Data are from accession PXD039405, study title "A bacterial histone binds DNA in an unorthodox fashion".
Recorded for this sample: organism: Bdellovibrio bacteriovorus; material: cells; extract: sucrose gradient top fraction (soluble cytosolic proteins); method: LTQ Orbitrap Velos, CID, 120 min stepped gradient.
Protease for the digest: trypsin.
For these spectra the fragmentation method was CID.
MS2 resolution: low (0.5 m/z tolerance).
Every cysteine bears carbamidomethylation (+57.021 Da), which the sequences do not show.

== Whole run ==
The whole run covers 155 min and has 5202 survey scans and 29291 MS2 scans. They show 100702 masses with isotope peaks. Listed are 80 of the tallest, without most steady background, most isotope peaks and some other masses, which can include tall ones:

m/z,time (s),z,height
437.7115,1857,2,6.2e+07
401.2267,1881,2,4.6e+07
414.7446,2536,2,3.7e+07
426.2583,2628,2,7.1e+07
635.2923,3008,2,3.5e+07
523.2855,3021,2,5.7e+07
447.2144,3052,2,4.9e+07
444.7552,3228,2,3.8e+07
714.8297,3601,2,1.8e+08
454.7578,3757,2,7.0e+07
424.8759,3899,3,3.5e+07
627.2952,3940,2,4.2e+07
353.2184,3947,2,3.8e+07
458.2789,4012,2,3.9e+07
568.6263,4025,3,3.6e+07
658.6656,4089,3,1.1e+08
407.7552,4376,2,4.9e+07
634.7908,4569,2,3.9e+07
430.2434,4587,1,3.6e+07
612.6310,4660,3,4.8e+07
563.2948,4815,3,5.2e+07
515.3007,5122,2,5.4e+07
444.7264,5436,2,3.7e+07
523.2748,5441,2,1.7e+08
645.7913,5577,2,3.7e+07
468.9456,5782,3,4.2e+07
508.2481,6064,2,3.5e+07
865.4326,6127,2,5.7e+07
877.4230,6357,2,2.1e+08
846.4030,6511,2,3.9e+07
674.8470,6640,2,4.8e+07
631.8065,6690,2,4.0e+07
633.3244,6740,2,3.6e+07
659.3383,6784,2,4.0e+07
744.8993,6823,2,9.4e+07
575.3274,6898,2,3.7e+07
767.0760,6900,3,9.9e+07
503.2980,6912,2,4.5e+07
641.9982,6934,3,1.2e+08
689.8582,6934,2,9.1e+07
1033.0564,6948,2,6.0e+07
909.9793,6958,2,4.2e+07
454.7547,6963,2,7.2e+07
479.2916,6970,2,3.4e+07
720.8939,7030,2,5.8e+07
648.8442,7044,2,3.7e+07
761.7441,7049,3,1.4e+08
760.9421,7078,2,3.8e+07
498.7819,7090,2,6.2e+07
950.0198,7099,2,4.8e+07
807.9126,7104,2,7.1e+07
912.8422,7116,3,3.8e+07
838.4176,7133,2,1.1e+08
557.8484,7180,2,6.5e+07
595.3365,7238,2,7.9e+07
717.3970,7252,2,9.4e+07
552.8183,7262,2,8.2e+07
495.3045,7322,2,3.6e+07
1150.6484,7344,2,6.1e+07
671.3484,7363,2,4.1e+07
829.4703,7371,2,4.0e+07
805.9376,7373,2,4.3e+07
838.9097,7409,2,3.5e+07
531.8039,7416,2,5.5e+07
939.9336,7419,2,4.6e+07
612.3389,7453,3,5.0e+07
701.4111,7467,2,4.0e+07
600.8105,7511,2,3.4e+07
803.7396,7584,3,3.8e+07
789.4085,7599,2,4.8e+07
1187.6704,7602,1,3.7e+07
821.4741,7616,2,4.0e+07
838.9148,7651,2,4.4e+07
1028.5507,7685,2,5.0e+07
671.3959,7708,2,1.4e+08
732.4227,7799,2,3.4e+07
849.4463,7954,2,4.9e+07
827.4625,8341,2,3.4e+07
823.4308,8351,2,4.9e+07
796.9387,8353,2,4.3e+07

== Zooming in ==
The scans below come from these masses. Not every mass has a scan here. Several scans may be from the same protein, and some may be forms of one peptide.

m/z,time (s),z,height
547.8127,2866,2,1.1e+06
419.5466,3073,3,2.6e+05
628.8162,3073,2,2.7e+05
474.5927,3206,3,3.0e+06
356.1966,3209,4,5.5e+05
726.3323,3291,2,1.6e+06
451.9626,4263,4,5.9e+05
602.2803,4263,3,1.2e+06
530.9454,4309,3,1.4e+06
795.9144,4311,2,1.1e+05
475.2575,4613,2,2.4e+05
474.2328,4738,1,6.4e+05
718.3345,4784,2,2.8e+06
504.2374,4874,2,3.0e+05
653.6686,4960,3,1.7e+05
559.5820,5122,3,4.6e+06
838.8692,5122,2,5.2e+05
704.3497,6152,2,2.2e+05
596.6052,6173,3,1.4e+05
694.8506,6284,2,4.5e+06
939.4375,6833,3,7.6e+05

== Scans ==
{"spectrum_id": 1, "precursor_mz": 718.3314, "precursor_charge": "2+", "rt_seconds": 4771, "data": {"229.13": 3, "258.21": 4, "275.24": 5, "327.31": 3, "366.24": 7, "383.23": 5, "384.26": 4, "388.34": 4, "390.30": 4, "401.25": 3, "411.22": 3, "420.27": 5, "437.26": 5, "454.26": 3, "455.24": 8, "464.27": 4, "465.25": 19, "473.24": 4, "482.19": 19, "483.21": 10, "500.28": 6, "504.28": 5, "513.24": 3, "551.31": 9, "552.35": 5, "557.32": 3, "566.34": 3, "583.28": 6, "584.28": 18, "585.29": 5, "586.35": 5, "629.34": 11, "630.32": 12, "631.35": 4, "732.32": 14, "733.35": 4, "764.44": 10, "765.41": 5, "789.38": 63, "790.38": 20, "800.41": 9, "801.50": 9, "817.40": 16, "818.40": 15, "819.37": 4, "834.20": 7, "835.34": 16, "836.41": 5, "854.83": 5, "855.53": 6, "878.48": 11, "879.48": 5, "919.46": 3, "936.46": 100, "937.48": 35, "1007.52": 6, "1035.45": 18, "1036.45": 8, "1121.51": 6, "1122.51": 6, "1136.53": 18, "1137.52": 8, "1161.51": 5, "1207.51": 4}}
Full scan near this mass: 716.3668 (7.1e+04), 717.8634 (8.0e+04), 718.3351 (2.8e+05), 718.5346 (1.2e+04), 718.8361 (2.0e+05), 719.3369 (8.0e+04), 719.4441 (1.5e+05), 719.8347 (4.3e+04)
Peptide: NGGATVFGMPNDQK - fairly confident, 90%
Source protein: 2-methylcitrate dehydratase (Bd2500, Q6MKA6)
Fragment annotation: 229.13 -> b3, 258.21 -> y2-NH3, 275.24 -> y2, 383.23 -> b5-H2O, 390.30 -> y3, 401.25 -> b5, 482.19 -> b6-H2O, 500.28 -> b6, 504.28 -> y4, 583.28 -> y5-H2O, 584.28 -> y5-NH3, 585.29 -> y5-NH3 isotope, 629.34 -> b7-H2O, 630.32 -> b7-NH3, 631.35 -> b7-NH3 isotope, 732.32 -> y6, 733.35 -> y6 isotope, 789.38 -> y7, 790.38 -> y7 isotope, 817.40 -> b9-H2O, 835.34 -> b9, 836.41 -> b9 isotope, 919.46 -> y8-NH3, 936.46 -> y8, 937.48 -> y8 isotope, 1035.45 -> y9, 1036.45 -> y9 isotope, 1136.53 -> y10, 1137.52 -> y10 isotope, 1161.51 -> b12, 1207.51 -> y11

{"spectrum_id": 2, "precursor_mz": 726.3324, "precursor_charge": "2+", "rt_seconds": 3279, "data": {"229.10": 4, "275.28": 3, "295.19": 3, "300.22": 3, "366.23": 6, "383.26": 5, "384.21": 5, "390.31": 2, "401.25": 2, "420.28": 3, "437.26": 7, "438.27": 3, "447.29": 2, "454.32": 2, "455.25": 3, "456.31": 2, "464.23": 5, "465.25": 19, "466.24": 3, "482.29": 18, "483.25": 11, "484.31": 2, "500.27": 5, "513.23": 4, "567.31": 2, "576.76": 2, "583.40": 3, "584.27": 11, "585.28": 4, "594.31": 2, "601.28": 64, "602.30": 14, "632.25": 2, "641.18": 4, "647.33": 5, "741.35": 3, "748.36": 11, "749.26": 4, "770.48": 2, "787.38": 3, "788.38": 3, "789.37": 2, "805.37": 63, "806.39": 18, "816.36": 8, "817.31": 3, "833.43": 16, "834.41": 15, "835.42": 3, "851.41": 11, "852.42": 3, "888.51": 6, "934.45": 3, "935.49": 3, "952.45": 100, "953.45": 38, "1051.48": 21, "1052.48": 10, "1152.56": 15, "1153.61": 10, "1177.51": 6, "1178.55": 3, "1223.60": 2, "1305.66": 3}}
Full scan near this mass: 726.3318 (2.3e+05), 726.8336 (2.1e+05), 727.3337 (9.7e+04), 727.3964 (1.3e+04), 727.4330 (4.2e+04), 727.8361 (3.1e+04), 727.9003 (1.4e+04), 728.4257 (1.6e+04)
Compared with scan 1, the neutral mass is about 16.00 Da heavier. Shared peaks include scan 1's b3, b5, b6, y2 and y3. Moved by the same mass: that scan's b9 to 851.41, b12 to 1177.51, y6 to 748.36, y7 to 805.37, y8 to 952.45.
Peptide: NGGATVFGM(+15.99)PNDQK - confident, 99%
Source protein: 2-methylcitrate dehydratase (Bd2500, Q6MKA6)
Fragment annotation: 229.10 -> b3, 275.28 -> y2, 300.22 -> b4, 383.26 -> b5-H2O, 384.21 -> b5-NH3, 390.31 -> y3, 401.25 -> b5, 482.29 -> b6-H2O, 500.27 -> b6, 576.76 -> y10++, 583.40 -> y5-H2O, 584.27 -> y5-NH3, 585.28 -> y5-NH3 isotope, 601.28 -> y5, 602.30 -> y5 isotope, 647.33 -> b7, 748.36 -> y6, 749.26 -> y6 isotope, 787.38 -> y7-H2O, 805.37 -> y7, 806.39 -> y7 isotope, 833.43 -> b9-H2O, 851.41 -> b9, 852.42 -> b9 isotope, 934.45 -> y8-H2O, 952.45 -> y8, 953.45 -> y8 isotope, 1051.48 -> y9, 1052.48 -> y9 isotope, 1152.56 -> y10, 1153.61 -> y10 isotope, 1177.51 -> b12, 1178.55 -> b12 isotope, 1223.60 -> y11, 1305.66 -> b13

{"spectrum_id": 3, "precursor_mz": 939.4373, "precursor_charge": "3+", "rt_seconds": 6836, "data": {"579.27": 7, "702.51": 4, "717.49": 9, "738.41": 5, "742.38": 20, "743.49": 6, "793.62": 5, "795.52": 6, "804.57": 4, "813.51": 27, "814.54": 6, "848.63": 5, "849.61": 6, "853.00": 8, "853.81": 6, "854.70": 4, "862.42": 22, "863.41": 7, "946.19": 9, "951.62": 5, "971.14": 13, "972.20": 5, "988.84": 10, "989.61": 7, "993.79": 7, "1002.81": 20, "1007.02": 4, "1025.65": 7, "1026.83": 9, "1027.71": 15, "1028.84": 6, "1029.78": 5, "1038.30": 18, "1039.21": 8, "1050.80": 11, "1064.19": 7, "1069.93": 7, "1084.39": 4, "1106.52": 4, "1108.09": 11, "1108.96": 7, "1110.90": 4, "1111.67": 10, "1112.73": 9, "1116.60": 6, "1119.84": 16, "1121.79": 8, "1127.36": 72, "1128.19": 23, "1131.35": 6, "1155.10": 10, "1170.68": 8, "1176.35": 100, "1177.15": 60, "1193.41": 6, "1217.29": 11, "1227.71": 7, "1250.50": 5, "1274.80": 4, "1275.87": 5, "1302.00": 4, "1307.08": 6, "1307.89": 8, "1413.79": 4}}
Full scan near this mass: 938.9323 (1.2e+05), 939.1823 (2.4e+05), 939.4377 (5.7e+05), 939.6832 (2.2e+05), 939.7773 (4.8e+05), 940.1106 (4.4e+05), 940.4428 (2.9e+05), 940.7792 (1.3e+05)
Peptide: VM(+15.99)RGEGAPSPIYEGEDSVIAYM(+15.99)LDGK - confident, 99%
Source protein: 2-methylcitrate dehydratase (Bd2500, Q6MKA6)
Fragment annotation: 579.27 -> y5, 702.51 -> b13++, 717.49 -> b7, 742.38 -> y6, 743.49 -> y6 isotope, 813.51 -> y7, 853.00 -> b16++, 946.19 -> b18++, 1002.81 -> b19++, 1025.65 -> y9, 1038.30 -> b20++, 1050.80 -> y19++, 1111.67 -> b11, 1119.84 -> b21++, 1227.71 -> y11, 1274.80 -> b12, 1413.79 -> y13

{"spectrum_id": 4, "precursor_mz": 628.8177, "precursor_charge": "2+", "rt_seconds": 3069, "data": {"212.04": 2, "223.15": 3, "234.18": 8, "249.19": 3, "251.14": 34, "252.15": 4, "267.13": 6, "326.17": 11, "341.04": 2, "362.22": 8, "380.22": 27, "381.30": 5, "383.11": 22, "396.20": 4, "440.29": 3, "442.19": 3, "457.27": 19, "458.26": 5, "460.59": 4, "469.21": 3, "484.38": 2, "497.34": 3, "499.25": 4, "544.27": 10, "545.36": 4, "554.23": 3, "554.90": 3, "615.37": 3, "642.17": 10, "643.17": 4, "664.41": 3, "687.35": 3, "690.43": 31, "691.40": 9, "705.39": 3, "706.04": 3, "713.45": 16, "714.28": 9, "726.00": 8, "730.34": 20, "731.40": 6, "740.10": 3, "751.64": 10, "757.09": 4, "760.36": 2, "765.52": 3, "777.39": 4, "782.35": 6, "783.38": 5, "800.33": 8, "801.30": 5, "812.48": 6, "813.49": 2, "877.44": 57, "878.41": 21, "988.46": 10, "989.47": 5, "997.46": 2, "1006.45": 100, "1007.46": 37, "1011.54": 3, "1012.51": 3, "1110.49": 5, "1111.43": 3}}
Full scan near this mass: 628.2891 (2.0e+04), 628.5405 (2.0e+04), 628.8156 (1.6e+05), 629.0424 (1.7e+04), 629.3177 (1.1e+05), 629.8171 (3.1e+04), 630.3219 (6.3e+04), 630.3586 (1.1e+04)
Peptide: IHEFDASPNVK - confident, 99%
Source protein: L-sorbosone dehydrogenase (sndH, Q6MP75)
Fragment annotation: 223.15 -> a2, 251.14 -> b2, 362.22 -> b3-H2O, 380.22 -> b3, 381.30 -> b3 isotope, 457.27 -> y4, 458.26 -> y4 isotope, 499.25 -> a4, 544.27 -> y5, 545.36 -> y5 isotope, 615.37 -> y6, 642.17 -> b5, 643.17 -> b5 isotope, 713.45 -> b6, 714.28 -> b6 isotope, 730.34 -> y7, 731.40 -> y7 isotope, 782.35 -> b7-H2O, 800.33 -> b7, 801.30 -> b7 isotope, 877.44 -> y8, 878.41 -> y8 isotope, 988.46 -> y9-H2O, 1006.45 -> y9, 1007.46 -> y9 isotope, 1011.54 -> b9, 1110.49 -> b10, 1111.43 -> b10 isotope

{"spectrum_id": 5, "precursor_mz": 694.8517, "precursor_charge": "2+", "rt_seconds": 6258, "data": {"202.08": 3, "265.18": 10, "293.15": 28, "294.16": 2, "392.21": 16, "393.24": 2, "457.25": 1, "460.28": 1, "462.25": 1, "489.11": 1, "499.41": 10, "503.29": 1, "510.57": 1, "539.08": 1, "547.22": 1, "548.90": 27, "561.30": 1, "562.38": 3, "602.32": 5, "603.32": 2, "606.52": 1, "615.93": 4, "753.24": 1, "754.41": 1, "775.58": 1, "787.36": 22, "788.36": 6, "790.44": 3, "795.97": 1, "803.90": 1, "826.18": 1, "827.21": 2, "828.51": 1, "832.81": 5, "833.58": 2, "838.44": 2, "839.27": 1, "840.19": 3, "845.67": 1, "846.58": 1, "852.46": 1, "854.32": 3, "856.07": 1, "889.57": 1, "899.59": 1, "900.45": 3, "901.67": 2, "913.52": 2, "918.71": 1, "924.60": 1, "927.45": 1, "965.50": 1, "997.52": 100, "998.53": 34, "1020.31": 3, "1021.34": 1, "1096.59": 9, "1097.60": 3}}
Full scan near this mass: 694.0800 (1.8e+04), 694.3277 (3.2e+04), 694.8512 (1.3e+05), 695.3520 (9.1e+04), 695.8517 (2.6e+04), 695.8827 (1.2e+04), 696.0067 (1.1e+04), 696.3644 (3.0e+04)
Peptide: YEVPLPEVGEEK - confident, 99%
Source protein: 2-methylcitrate dehydratase (Bd2500, Q6MKA6)
Fragment annotation: 265.18 -> a2, 293.15 -> b2, 392.21 -> b3, 393.24 -> b3 isotope, 499.41 -> y9++, 548.90 -> y10++, 602.32 -> b5, 603.32 -> b5 isotope, 787.36 -> y7, 788.36 -> y7 isotope, 900.45 -> y8, 997.52 -> y9, 998.53 -> y9 isotope, 1096.59 -> y10, 1097.60 -> y10 isotope

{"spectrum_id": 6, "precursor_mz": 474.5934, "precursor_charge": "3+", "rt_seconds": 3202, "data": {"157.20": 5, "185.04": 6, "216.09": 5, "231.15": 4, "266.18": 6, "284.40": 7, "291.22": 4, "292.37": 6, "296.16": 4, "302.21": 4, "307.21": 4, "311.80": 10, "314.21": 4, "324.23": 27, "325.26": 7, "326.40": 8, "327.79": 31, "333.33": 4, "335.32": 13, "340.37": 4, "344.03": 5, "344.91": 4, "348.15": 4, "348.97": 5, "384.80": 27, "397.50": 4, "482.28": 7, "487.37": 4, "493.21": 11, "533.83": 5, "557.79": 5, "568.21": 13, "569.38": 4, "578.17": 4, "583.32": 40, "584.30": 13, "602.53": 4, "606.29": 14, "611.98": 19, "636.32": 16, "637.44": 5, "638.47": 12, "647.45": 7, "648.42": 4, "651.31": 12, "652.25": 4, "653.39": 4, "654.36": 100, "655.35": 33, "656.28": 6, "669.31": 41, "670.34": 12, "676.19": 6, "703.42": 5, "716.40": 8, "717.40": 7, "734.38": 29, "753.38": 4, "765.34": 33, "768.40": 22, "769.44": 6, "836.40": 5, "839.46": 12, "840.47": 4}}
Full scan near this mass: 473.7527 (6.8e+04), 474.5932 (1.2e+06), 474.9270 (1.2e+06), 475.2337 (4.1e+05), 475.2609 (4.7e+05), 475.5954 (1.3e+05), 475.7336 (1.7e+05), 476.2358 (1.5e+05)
Peptide: AQRPDTVALWHK - confident, 99%
Source protein: 2-methylcitrate dehydratase (Bd2500, Q6MKA6)
Fragment annotation: 266.18 -> y2-H2O, 324.23 -> y8+++, 326.40 -> b6-H2O++, 327.79 -> y5++, 335.32 -> b6++, 384.80 -> b7++, 533.83 -> y9++, 568.21 -> b5, 569.38 -> b5 isotope, 583.32 -> y4, 584.30 -> y4 isotope, 611.98 -> y10++, 636.32 -> y5-H2O, 637.44 -> y5-H2O isotope, 638.47 -> b11++, 651.31 -> b6-H2O, 654.36 -> y5, 655.35 -> y5 isotope, 669.31 -> b6, 670.34 -> b6 isotope, 753.38 -> y6, 768.40 -> b7, 769.44 -> b7 isotope, 839.46 -> b8, 840.47 -> b8 isotope

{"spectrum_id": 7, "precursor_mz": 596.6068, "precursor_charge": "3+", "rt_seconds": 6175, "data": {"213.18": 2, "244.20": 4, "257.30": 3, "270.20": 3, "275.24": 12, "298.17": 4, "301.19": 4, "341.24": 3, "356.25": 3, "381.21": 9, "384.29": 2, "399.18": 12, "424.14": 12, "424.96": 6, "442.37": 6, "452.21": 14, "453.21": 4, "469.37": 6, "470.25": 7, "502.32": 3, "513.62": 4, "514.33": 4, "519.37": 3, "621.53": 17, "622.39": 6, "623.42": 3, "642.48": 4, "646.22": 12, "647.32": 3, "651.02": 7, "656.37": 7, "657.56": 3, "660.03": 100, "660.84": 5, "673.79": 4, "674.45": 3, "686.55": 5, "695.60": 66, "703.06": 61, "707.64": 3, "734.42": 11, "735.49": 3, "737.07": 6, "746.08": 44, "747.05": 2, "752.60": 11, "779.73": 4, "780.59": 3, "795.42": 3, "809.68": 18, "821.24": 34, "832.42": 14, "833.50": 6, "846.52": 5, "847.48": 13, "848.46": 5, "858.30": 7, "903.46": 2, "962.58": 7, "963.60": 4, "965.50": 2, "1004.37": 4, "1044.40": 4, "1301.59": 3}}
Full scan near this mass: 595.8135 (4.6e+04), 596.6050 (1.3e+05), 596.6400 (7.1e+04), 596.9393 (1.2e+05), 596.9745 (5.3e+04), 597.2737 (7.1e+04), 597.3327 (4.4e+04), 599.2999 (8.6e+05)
Peptide: (-17.03)-QWTAWYHETDPDKK - confident, 99%
Source protein: 2-methylcitrate dehydratase (Bd2500, Q6MKA6)
Fragment annotation: 244.20 -> y4++, 257.30 -> y2-H2O, 270.20 -> a2, 275.24 -> y2, 298.17 -> b2, 381.21 -> b3-H2O, 399.18 -> b3, 452.21 -> b4-H2O, 469.37 -> y4-H2O, 656.37 -> b5, 657.56 -> b5 isotope, 660.03 -> y10++, 695.60 -> y11++, 746.08 -> y12++, 821.24 -> b13++, 832.42 -> y7, 833.50 -> y7 isotope, 1301.59 -> b10

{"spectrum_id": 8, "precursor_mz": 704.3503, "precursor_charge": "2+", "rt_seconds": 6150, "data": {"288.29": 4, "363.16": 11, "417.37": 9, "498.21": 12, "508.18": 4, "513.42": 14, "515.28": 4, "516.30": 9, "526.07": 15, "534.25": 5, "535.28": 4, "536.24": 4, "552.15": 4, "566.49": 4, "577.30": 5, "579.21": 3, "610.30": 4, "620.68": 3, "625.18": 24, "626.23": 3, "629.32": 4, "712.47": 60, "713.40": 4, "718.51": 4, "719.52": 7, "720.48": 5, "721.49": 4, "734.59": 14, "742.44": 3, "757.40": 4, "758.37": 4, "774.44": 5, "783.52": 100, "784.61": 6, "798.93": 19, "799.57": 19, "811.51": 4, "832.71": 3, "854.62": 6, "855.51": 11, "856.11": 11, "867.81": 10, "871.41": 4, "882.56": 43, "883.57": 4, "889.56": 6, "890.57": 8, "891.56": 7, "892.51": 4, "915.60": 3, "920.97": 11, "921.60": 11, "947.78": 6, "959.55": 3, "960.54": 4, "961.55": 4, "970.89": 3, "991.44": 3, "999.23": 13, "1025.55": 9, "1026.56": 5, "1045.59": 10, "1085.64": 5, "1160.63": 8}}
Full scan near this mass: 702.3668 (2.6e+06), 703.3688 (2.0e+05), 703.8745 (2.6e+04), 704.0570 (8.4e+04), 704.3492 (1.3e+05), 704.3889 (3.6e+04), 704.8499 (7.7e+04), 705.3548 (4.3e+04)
Peptide: CSDYVAPVVELR - confident, 99%
Source protein: L-sorbosone dehydrogenase (sndH, Q6MP75)
Fragment annotation: 288.29 -> y2, 363.16 -> b3, 417.37 -> y3, 498.21 -> a4, 508.18 -> b4-H2O, 516.30 -> y4, 526.07 -> b4, 625.18 -> b5, 626.23 -> b5 isotope, 712.47 -> y6, 713.40 -> y6 isotope, 783.52 -> y7, 784.61 -> y7 isotope, 882.56 -> y8, 883.57 -> y8 isotope, 991.44 -> b9, 1045.59 -> y9, 1160.63 -> y10

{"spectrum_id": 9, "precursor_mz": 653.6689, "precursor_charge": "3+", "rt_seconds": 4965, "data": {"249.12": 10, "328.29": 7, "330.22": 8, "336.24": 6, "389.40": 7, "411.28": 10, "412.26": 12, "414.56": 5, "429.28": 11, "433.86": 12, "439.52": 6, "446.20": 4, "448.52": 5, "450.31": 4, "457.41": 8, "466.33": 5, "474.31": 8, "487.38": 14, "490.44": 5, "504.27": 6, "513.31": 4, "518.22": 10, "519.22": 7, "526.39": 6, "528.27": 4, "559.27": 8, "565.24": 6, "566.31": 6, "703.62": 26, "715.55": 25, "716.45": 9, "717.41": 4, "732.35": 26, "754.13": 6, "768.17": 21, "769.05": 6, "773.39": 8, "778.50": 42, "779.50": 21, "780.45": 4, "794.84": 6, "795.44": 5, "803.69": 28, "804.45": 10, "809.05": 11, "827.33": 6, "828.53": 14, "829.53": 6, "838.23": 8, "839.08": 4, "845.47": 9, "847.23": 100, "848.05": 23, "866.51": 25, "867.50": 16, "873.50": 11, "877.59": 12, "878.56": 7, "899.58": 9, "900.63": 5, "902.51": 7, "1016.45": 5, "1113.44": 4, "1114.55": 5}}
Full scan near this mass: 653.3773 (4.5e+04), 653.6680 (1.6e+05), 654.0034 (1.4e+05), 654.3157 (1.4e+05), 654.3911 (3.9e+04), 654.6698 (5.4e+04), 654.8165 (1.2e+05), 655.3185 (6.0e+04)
Peptide: EHSAEYQSQALIDLARK - confident, 99%
Source protein: 2-methylcitrate dehydratase (Bd2500, Q6MKA6)
Fragment annotation: 249.12 -> b2-H2O, 336.24 -> b3-H2O, 450.31 -> y8++, 487.38 -> y4, 566.31 -> b10++, 703.62 -> y12++, 715.55 -> y6, 716.45 -> y6 isotope, 768.17 -> y13++, 803.69 -> y14++, 827.33 -> b7-H2O, 828.53 -> y7, 829.53 -> y7 isotope, 838.23 -> y15-H2O++, 845.47 -> b7, 847.23 -> y15++, 899.58 -> y8, 900.63 -> y8 isotope

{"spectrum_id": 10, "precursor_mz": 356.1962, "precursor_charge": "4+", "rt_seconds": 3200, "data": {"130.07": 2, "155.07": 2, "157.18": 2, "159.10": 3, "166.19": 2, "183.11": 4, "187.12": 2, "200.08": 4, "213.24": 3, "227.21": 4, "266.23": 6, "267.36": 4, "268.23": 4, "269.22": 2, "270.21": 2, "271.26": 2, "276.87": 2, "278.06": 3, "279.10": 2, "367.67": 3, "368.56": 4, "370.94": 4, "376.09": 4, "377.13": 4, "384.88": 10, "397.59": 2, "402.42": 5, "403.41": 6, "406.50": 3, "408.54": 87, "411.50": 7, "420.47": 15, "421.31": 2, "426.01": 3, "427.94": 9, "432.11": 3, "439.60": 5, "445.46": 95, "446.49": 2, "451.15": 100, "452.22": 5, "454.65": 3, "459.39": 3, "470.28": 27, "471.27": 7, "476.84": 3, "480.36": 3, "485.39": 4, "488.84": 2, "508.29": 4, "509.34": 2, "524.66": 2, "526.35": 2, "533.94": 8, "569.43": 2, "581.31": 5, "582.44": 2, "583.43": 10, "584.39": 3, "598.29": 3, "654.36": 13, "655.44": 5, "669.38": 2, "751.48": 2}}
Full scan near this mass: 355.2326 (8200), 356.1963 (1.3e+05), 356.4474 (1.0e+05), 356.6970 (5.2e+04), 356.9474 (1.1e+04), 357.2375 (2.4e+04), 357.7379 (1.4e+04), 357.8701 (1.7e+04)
The same neutral mass as scan 6, at another charge and at about the same time. Recurring here: scan 6's b6, b7++, y4, y5 and y9++.
Peptide: AQRPDTVALWHK - confident, 99%
Source protein: 2-methylcitrate dehydratase (Bd2500, Q6MKA6)
Fragment annotation: 159.10 -> imm W, 200.08 -> b2, 384.88 -> b7++, 408.54 -> y10+++, 420.47 -> b8++, 427.94 -> y7++, 451.15 -> y11+++, 470.28 -> y3, 471.27 -> y3 isotope, 485.39 -> y8++, 533.94 -> y9++, 583.43 -> y4, 584.39 -> y4 isotope, 654.36 -> y5, 655.44 -> y5 isotope, 669.38 -> b6

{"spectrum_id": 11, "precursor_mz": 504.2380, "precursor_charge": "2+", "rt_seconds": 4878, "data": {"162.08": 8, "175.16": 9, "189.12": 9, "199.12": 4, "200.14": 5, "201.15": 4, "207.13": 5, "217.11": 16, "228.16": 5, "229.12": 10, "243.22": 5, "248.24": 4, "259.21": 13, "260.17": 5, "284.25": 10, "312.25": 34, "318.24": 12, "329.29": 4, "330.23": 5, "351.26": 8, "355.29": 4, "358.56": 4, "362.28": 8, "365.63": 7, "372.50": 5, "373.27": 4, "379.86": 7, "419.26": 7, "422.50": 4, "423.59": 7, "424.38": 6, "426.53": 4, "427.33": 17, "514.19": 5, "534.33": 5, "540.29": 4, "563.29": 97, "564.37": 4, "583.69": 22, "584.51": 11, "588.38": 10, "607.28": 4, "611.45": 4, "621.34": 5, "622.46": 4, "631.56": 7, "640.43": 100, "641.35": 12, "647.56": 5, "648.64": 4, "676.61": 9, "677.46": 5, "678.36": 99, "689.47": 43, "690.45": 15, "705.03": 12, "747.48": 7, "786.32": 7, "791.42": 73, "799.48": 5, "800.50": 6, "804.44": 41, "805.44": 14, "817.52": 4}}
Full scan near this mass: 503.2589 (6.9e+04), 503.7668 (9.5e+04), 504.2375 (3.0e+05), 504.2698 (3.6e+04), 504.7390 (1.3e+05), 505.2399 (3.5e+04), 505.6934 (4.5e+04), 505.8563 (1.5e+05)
Peptide: DTLDPDFGK - fairly confident, 85%
Source protein: L-sorbosone dehydrogenase (sndH, Q6MP75)
Fragment annotation: 189.12 -> a2, 199.12 -> b2-H2O, 217.11 -> b2, 312.25 -> b3-H2O, 330.23 -> b3, 351.26 -> y3, 563.29 -> y5, 564.37 -> y5 isotope, 678.36 -> y6, 786.32 -> b7-H2O, 791.42 -> y7, 804.44 -> b7, 805.44 -> b7 isotope

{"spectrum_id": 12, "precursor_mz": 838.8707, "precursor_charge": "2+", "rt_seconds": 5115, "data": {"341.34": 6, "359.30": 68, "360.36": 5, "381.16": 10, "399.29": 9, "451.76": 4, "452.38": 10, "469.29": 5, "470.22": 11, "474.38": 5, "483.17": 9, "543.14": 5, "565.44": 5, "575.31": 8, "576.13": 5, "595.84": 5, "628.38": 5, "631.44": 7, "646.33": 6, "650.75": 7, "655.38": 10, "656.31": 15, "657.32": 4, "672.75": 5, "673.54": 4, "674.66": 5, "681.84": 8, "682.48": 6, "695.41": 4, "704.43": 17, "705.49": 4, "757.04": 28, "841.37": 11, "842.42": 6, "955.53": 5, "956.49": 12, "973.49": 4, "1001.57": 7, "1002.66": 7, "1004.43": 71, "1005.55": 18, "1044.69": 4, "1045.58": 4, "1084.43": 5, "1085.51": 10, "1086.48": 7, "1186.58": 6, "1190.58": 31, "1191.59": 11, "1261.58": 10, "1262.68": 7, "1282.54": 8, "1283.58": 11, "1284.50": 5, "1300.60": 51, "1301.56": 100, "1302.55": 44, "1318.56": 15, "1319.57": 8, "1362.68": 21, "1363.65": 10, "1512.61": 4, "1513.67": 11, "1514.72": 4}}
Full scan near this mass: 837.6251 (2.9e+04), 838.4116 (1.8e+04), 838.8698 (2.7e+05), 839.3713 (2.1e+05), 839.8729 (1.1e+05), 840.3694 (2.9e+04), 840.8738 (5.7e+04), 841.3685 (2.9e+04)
Peptide: QWTAWYHETDPDK - confident, 99%
Source protein: 2-methylcitrate dehydratase (Bd2500, Q6MKA6)
Fragment annotation: 359.30 -> y3, 360.36 -> y3 isotope, 399.29 -> b3-NH3, 469.29 -> b4-H2O, 470.22 -> b4-NH3, 474.38 -> y4, 575.31 -> y5, 595.84 -> y9++, 631.44 -> y10++, 655.38 -> b5-H2O, 656.31 -> b5-NH3, 657.32 -> b5-NH3 isotope, 681.84 -> y11++, 704.43 -> y6, 705.49 -> y6 isotope, 757.04 -> b12-H2O++, 841.37 -> y7, 842.42 -> y7 isotope, 955.53 -> b7-H2O, 956.49 -> b7-NH3, 973.49 -> b7, 1004.43 -> y8, 1005.55 -> y8 isotope, 1084.43 -> b8-H2O, 1085.51 -> b8-NH3, 1086.48 -> b8-NH3 isotope, 1186.58 -> b9-NH3, 1190.58 -> y9, 1191.59 -> y9 isotope, 1261.58 -> y10, 1262.68 -> y10 isotope, 1300.60 -> b10-H2O, 1301.56 -> b10-NH3, 1302.55 -> b10-NH3 isotope, 1318.56 -> b10, 1319.57 -> b10 isotope, 1362.68 -> y11, 1363.65 -> y11 isotope, 1512.61 -> b12-H2O, 1513.67 -> b12-NH3, 1514.72 -> b12-NH3 isotope

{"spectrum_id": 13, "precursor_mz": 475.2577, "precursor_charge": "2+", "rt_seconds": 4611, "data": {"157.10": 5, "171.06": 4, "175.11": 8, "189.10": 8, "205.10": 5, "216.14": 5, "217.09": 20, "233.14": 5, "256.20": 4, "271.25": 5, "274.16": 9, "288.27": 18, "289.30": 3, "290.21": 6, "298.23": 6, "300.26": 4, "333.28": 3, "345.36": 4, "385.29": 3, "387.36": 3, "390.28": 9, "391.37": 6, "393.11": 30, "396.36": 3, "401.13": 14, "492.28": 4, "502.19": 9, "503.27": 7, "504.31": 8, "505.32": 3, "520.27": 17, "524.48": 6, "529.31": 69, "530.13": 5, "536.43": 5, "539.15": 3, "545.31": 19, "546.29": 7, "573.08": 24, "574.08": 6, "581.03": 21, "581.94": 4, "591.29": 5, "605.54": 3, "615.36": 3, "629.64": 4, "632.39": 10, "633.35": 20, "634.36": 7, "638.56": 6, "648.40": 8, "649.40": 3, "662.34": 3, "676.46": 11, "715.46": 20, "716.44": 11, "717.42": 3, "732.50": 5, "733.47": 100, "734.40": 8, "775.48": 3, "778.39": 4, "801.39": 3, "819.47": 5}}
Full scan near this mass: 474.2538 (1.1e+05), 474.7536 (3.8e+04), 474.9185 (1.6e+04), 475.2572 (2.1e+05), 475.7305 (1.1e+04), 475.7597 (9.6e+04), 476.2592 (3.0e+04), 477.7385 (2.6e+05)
Peptide: SEGFVAAIR - confident, 99%
Source protein: Fimbrial assembly protein (pilP, Q6MPI7)
Fragment annotation: 157.10 -> y1-H2O, 175.11 -> y1, 189.10 -> a2, 217.09 -> b2, 256.20 -> b3-H2O, 271.25 -> y2-NH3, 274.16 -> b3, 288.27 -> y2, 492.28 -> a5, 502.19 -> b5-H2O, 520.27 -> b5, 529.31 -> y5, 530.13 -> y5 isotope, 591.29 -> b6, 662.34 -> b7, 676.46 -> y6, 715.46 -> y7-H2O, 733.47 -> y7, 734.40 -> y7 isotope, 775.48 -> b8

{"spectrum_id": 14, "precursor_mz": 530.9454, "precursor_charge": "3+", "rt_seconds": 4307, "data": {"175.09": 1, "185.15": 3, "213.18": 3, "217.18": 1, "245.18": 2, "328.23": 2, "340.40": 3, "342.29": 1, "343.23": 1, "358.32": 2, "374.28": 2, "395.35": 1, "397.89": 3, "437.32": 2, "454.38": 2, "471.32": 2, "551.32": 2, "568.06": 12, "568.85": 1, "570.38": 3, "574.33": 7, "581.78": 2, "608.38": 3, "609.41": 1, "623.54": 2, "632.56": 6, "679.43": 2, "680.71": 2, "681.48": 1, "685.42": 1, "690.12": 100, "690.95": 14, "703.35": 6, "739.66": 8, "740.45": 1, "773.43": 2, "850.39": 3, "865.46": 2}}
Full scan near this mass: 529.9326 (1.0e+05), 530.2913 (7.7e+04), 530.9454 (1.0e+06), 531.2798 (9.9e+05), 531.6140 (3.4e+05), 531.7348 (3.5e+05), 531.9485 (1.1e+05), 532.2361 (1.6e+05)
Peptide: IVDELGVADAHPAGAR - confident, 99%
Source protein: 2-methylcitrate dehydratase (Bd2500, Q6MKA6)
Fragment annotation: 185.15 -> a2, 213.18 -> b2, 340.40 -> y7++, 397.89 -> y8++, 471.32 -> y5, 568.06 -> y12++, 570.38 -> b5, 608.38 -> y6, 623.54 -> y13-H2O++, 632.56 -> y13++, 690.12 -> y14++, 739.66 -> y15++, 865.46 -> y9

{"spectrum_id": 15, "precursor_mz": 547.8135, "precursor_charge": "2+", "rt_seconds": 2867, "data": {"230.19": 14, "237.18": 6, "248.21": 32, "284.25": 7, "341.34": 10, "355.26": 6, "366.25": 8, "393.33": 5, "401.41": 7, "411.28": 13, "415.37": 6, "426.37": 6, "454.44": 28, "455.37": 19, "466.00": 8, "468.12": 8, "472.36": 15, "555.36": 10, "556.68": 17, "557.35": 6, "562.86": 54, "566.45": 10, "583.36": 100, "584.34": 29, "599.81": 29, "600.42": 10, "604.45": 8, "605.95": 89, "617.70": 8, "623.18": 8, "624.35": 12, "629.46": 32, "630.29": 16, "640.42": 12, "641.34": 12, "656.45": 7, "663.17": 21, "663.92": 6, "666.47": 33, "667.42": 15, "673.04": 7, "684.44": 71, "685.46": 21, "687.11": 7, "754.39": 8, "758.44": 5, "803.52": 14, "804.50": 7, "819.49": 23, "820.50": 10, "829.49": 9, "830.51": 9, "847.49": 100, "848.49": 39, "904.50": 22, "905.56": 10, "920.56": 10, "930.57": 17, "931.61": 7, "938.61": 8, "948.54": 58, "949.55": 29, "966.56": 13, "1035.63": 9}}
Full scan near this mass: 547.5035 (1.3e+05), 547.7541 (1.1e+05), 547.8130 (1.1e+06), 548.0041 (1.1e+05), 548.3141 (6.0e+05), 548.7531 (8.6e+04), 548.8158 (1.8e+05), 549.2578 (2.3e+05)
Peptide: RAILETYTK - confident, 99%
Source protein: 2-methylcitrate dehydratase (Bd2500, Q6MKA6)
Fragment annotation: 230.19 -> y2-H2O, 248.21 -> y2, 341.34 -> b3, 393.33 -> y3-H2O, 411.28 -> y3, 426.37 -> a4, 454.44 -> b4, 555.36 -> a5, 566.45 -> b5-NH3, 583.36 -> b5, 584.34 -> b5 isotope, 624.35 -> y5-NH3, 641.34 -> y5, 656.45 -> a6, 666.47 -> b6-H2O, 684.44 -> b6, 685.46 -> b6 isotope, 754.39 -> y6, 819.49 -> a7, 829.49 -> b7-H2O, 830.51 -> b7-NH3, 847.49 -> b7, 848.49 -> b7 isotope, 920.56 -> y8-H2O or a8, 930.57 -> b8-H2O, 938.61 -> y8, 948.54 -> b8, 949.55 -> b8 isotope

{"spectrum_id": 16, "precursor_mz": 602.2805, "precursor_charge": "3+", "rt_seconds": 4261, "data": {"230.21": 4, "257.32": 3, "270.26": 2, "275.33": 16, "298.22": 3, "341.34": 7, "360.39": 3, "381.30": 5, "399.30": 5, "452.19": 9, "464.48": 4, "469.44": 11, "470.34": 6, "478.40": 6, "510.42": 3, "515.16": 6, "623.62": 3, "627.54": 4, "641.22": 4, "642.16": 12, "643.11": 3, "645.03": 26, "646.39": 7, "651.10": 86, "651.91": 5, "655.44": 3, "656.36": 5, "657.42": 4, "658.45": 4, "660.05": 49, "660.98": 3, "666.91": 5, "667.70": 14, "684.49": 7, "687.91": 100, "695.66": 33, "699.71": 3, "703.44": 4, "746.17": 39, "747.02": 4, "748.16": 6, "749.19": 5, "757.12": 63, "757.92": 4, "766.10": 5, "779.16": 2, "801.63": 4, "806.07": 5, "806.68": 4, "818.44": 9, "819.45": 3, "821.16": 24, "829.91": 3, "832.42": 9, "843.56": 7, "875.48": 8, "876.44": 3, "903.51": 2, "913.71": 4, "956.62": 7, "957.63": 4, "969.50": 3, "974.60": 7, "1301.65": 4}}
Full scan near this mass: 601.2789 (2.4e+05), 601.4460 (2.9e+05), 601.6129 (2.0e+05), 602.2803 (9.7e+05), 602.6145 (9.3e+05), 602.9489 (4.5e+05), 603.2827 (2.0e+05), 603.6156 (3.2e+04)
Compared with scan 7, this peptide measures about 17.02 Da heavier. Shared peaks include scan 7's y2, y7, y11++ and y12++.
Peptide: QWTAWYHETDPDKK - confident, 99%
Source protein: 2-methylcitrate dehydratase (Bd2500, Q6MKA6)
Fragment annotation: 275.33 -> y2, 469.44 -> y4-H2O or b4-H2O, 651.10 -> b10-H2O++ or y10-H2O++, 656.36 -> b5-NH3, 660.05 -> y10++ or b10++, 695.66 -> y11++, 703.44 -> y6, 746.17 -> y12++, 757.12 -> b12-H2O++, 818.44 -> b6-H2O, 819.45 -> b6-H2O isotope, 821.16 -> b13-H2O++, 832.42 -> y7, 969.50 -> y8

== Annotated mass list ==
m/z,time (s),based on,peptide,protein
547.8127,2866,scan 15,RAILETYTK,2-methylcitrate dehydratase (Q6MKA6)
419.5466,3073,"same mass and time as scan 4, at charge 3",IHEFDASPNVK,sndH
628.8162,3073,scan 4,IHEFDASPNVK,sndH
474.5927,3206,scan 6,AQRPDTVALWHK,2-methylcitrate dehydratase (Q6MKA6)
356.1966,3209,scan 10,AQRPDTVALWHK,2-methylcitrate dehydratase (Q6MKA6)
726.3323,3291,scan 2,NGGATVFGM(+15.99)PNDQK,2-methylcitrate dehydratase (Q6MKA6)
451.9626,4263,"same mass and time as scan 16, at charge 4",QWTAWYHETDPDKK,2-methylcitrate dehydratase (Q6MKA6)
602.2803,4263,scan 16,QWTAWYHETDPDKK,2-methylcitrate dehydratase (Q6MKA6)
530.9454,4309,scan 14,IVDELGVADAHPAGAR,2-methylcitrate dehydratase (Q6MKA6)
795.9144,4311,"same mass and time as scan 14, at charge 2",IVDELGVADAHPAGAR,2-methylcitrate dehydratase (Q6MKA6)
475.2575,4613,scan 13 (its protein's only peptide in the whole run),SEGFVAAIR,pilP (rests on one peptide)
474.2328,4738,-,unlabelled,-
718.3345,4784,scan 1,NGGATVFGMPNDQK,2-methylcitrate dehydratase (Q6MKA6)
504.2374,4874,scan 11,DTLDPDFGK,sndH
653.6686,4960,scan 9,EHSAEYQSQALIDLARK,2-methylcitrate dehydratase (Q6MKA6)
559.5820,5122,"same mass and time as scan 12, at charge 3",QWTAWYHETDPDK,2-methylcitrate dehydratase (Q6MKA6)
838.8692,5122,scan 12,QWTAWYHETDPDK,2-methylcitrate dehydratase (Q6MKA6)
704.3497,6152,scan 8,CSDYVAPVVELR,sndH
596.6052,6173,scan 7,(-17.03)-QWTAWYHETDPDKK,2-methylcitrate dehydratase (Q6MKA6)
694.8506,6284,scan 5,YEVPLPEVGEEK,2-methylcitrate dehydratase (Q6MKA6)
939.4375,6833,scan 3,VM(+15.99)RGEGAPSPIYEGEDSVIAYM(+15.99)LDGK,2-methylcitrate dehydratase (Q6MKA6)

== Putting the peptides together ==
- Scans 1, 2, 3, 5, 6, 7, 9, 10, 12, 14, 15 and 16: 9 peptides of 2-methylcitrate dehydratase (Bd2500, Q6MKA6). These scans cover residues 76-89, 235-260, 264-301, 374-385, 393-406 and 422-437 of its 502 residues.
- Scans 4, 8 and 11: 3 peptides of L-sorbosone dehydrogenase (sndH, Q6MP75). These scans cover residues 101-111, 233-241 and 245-256 of its 357 residues.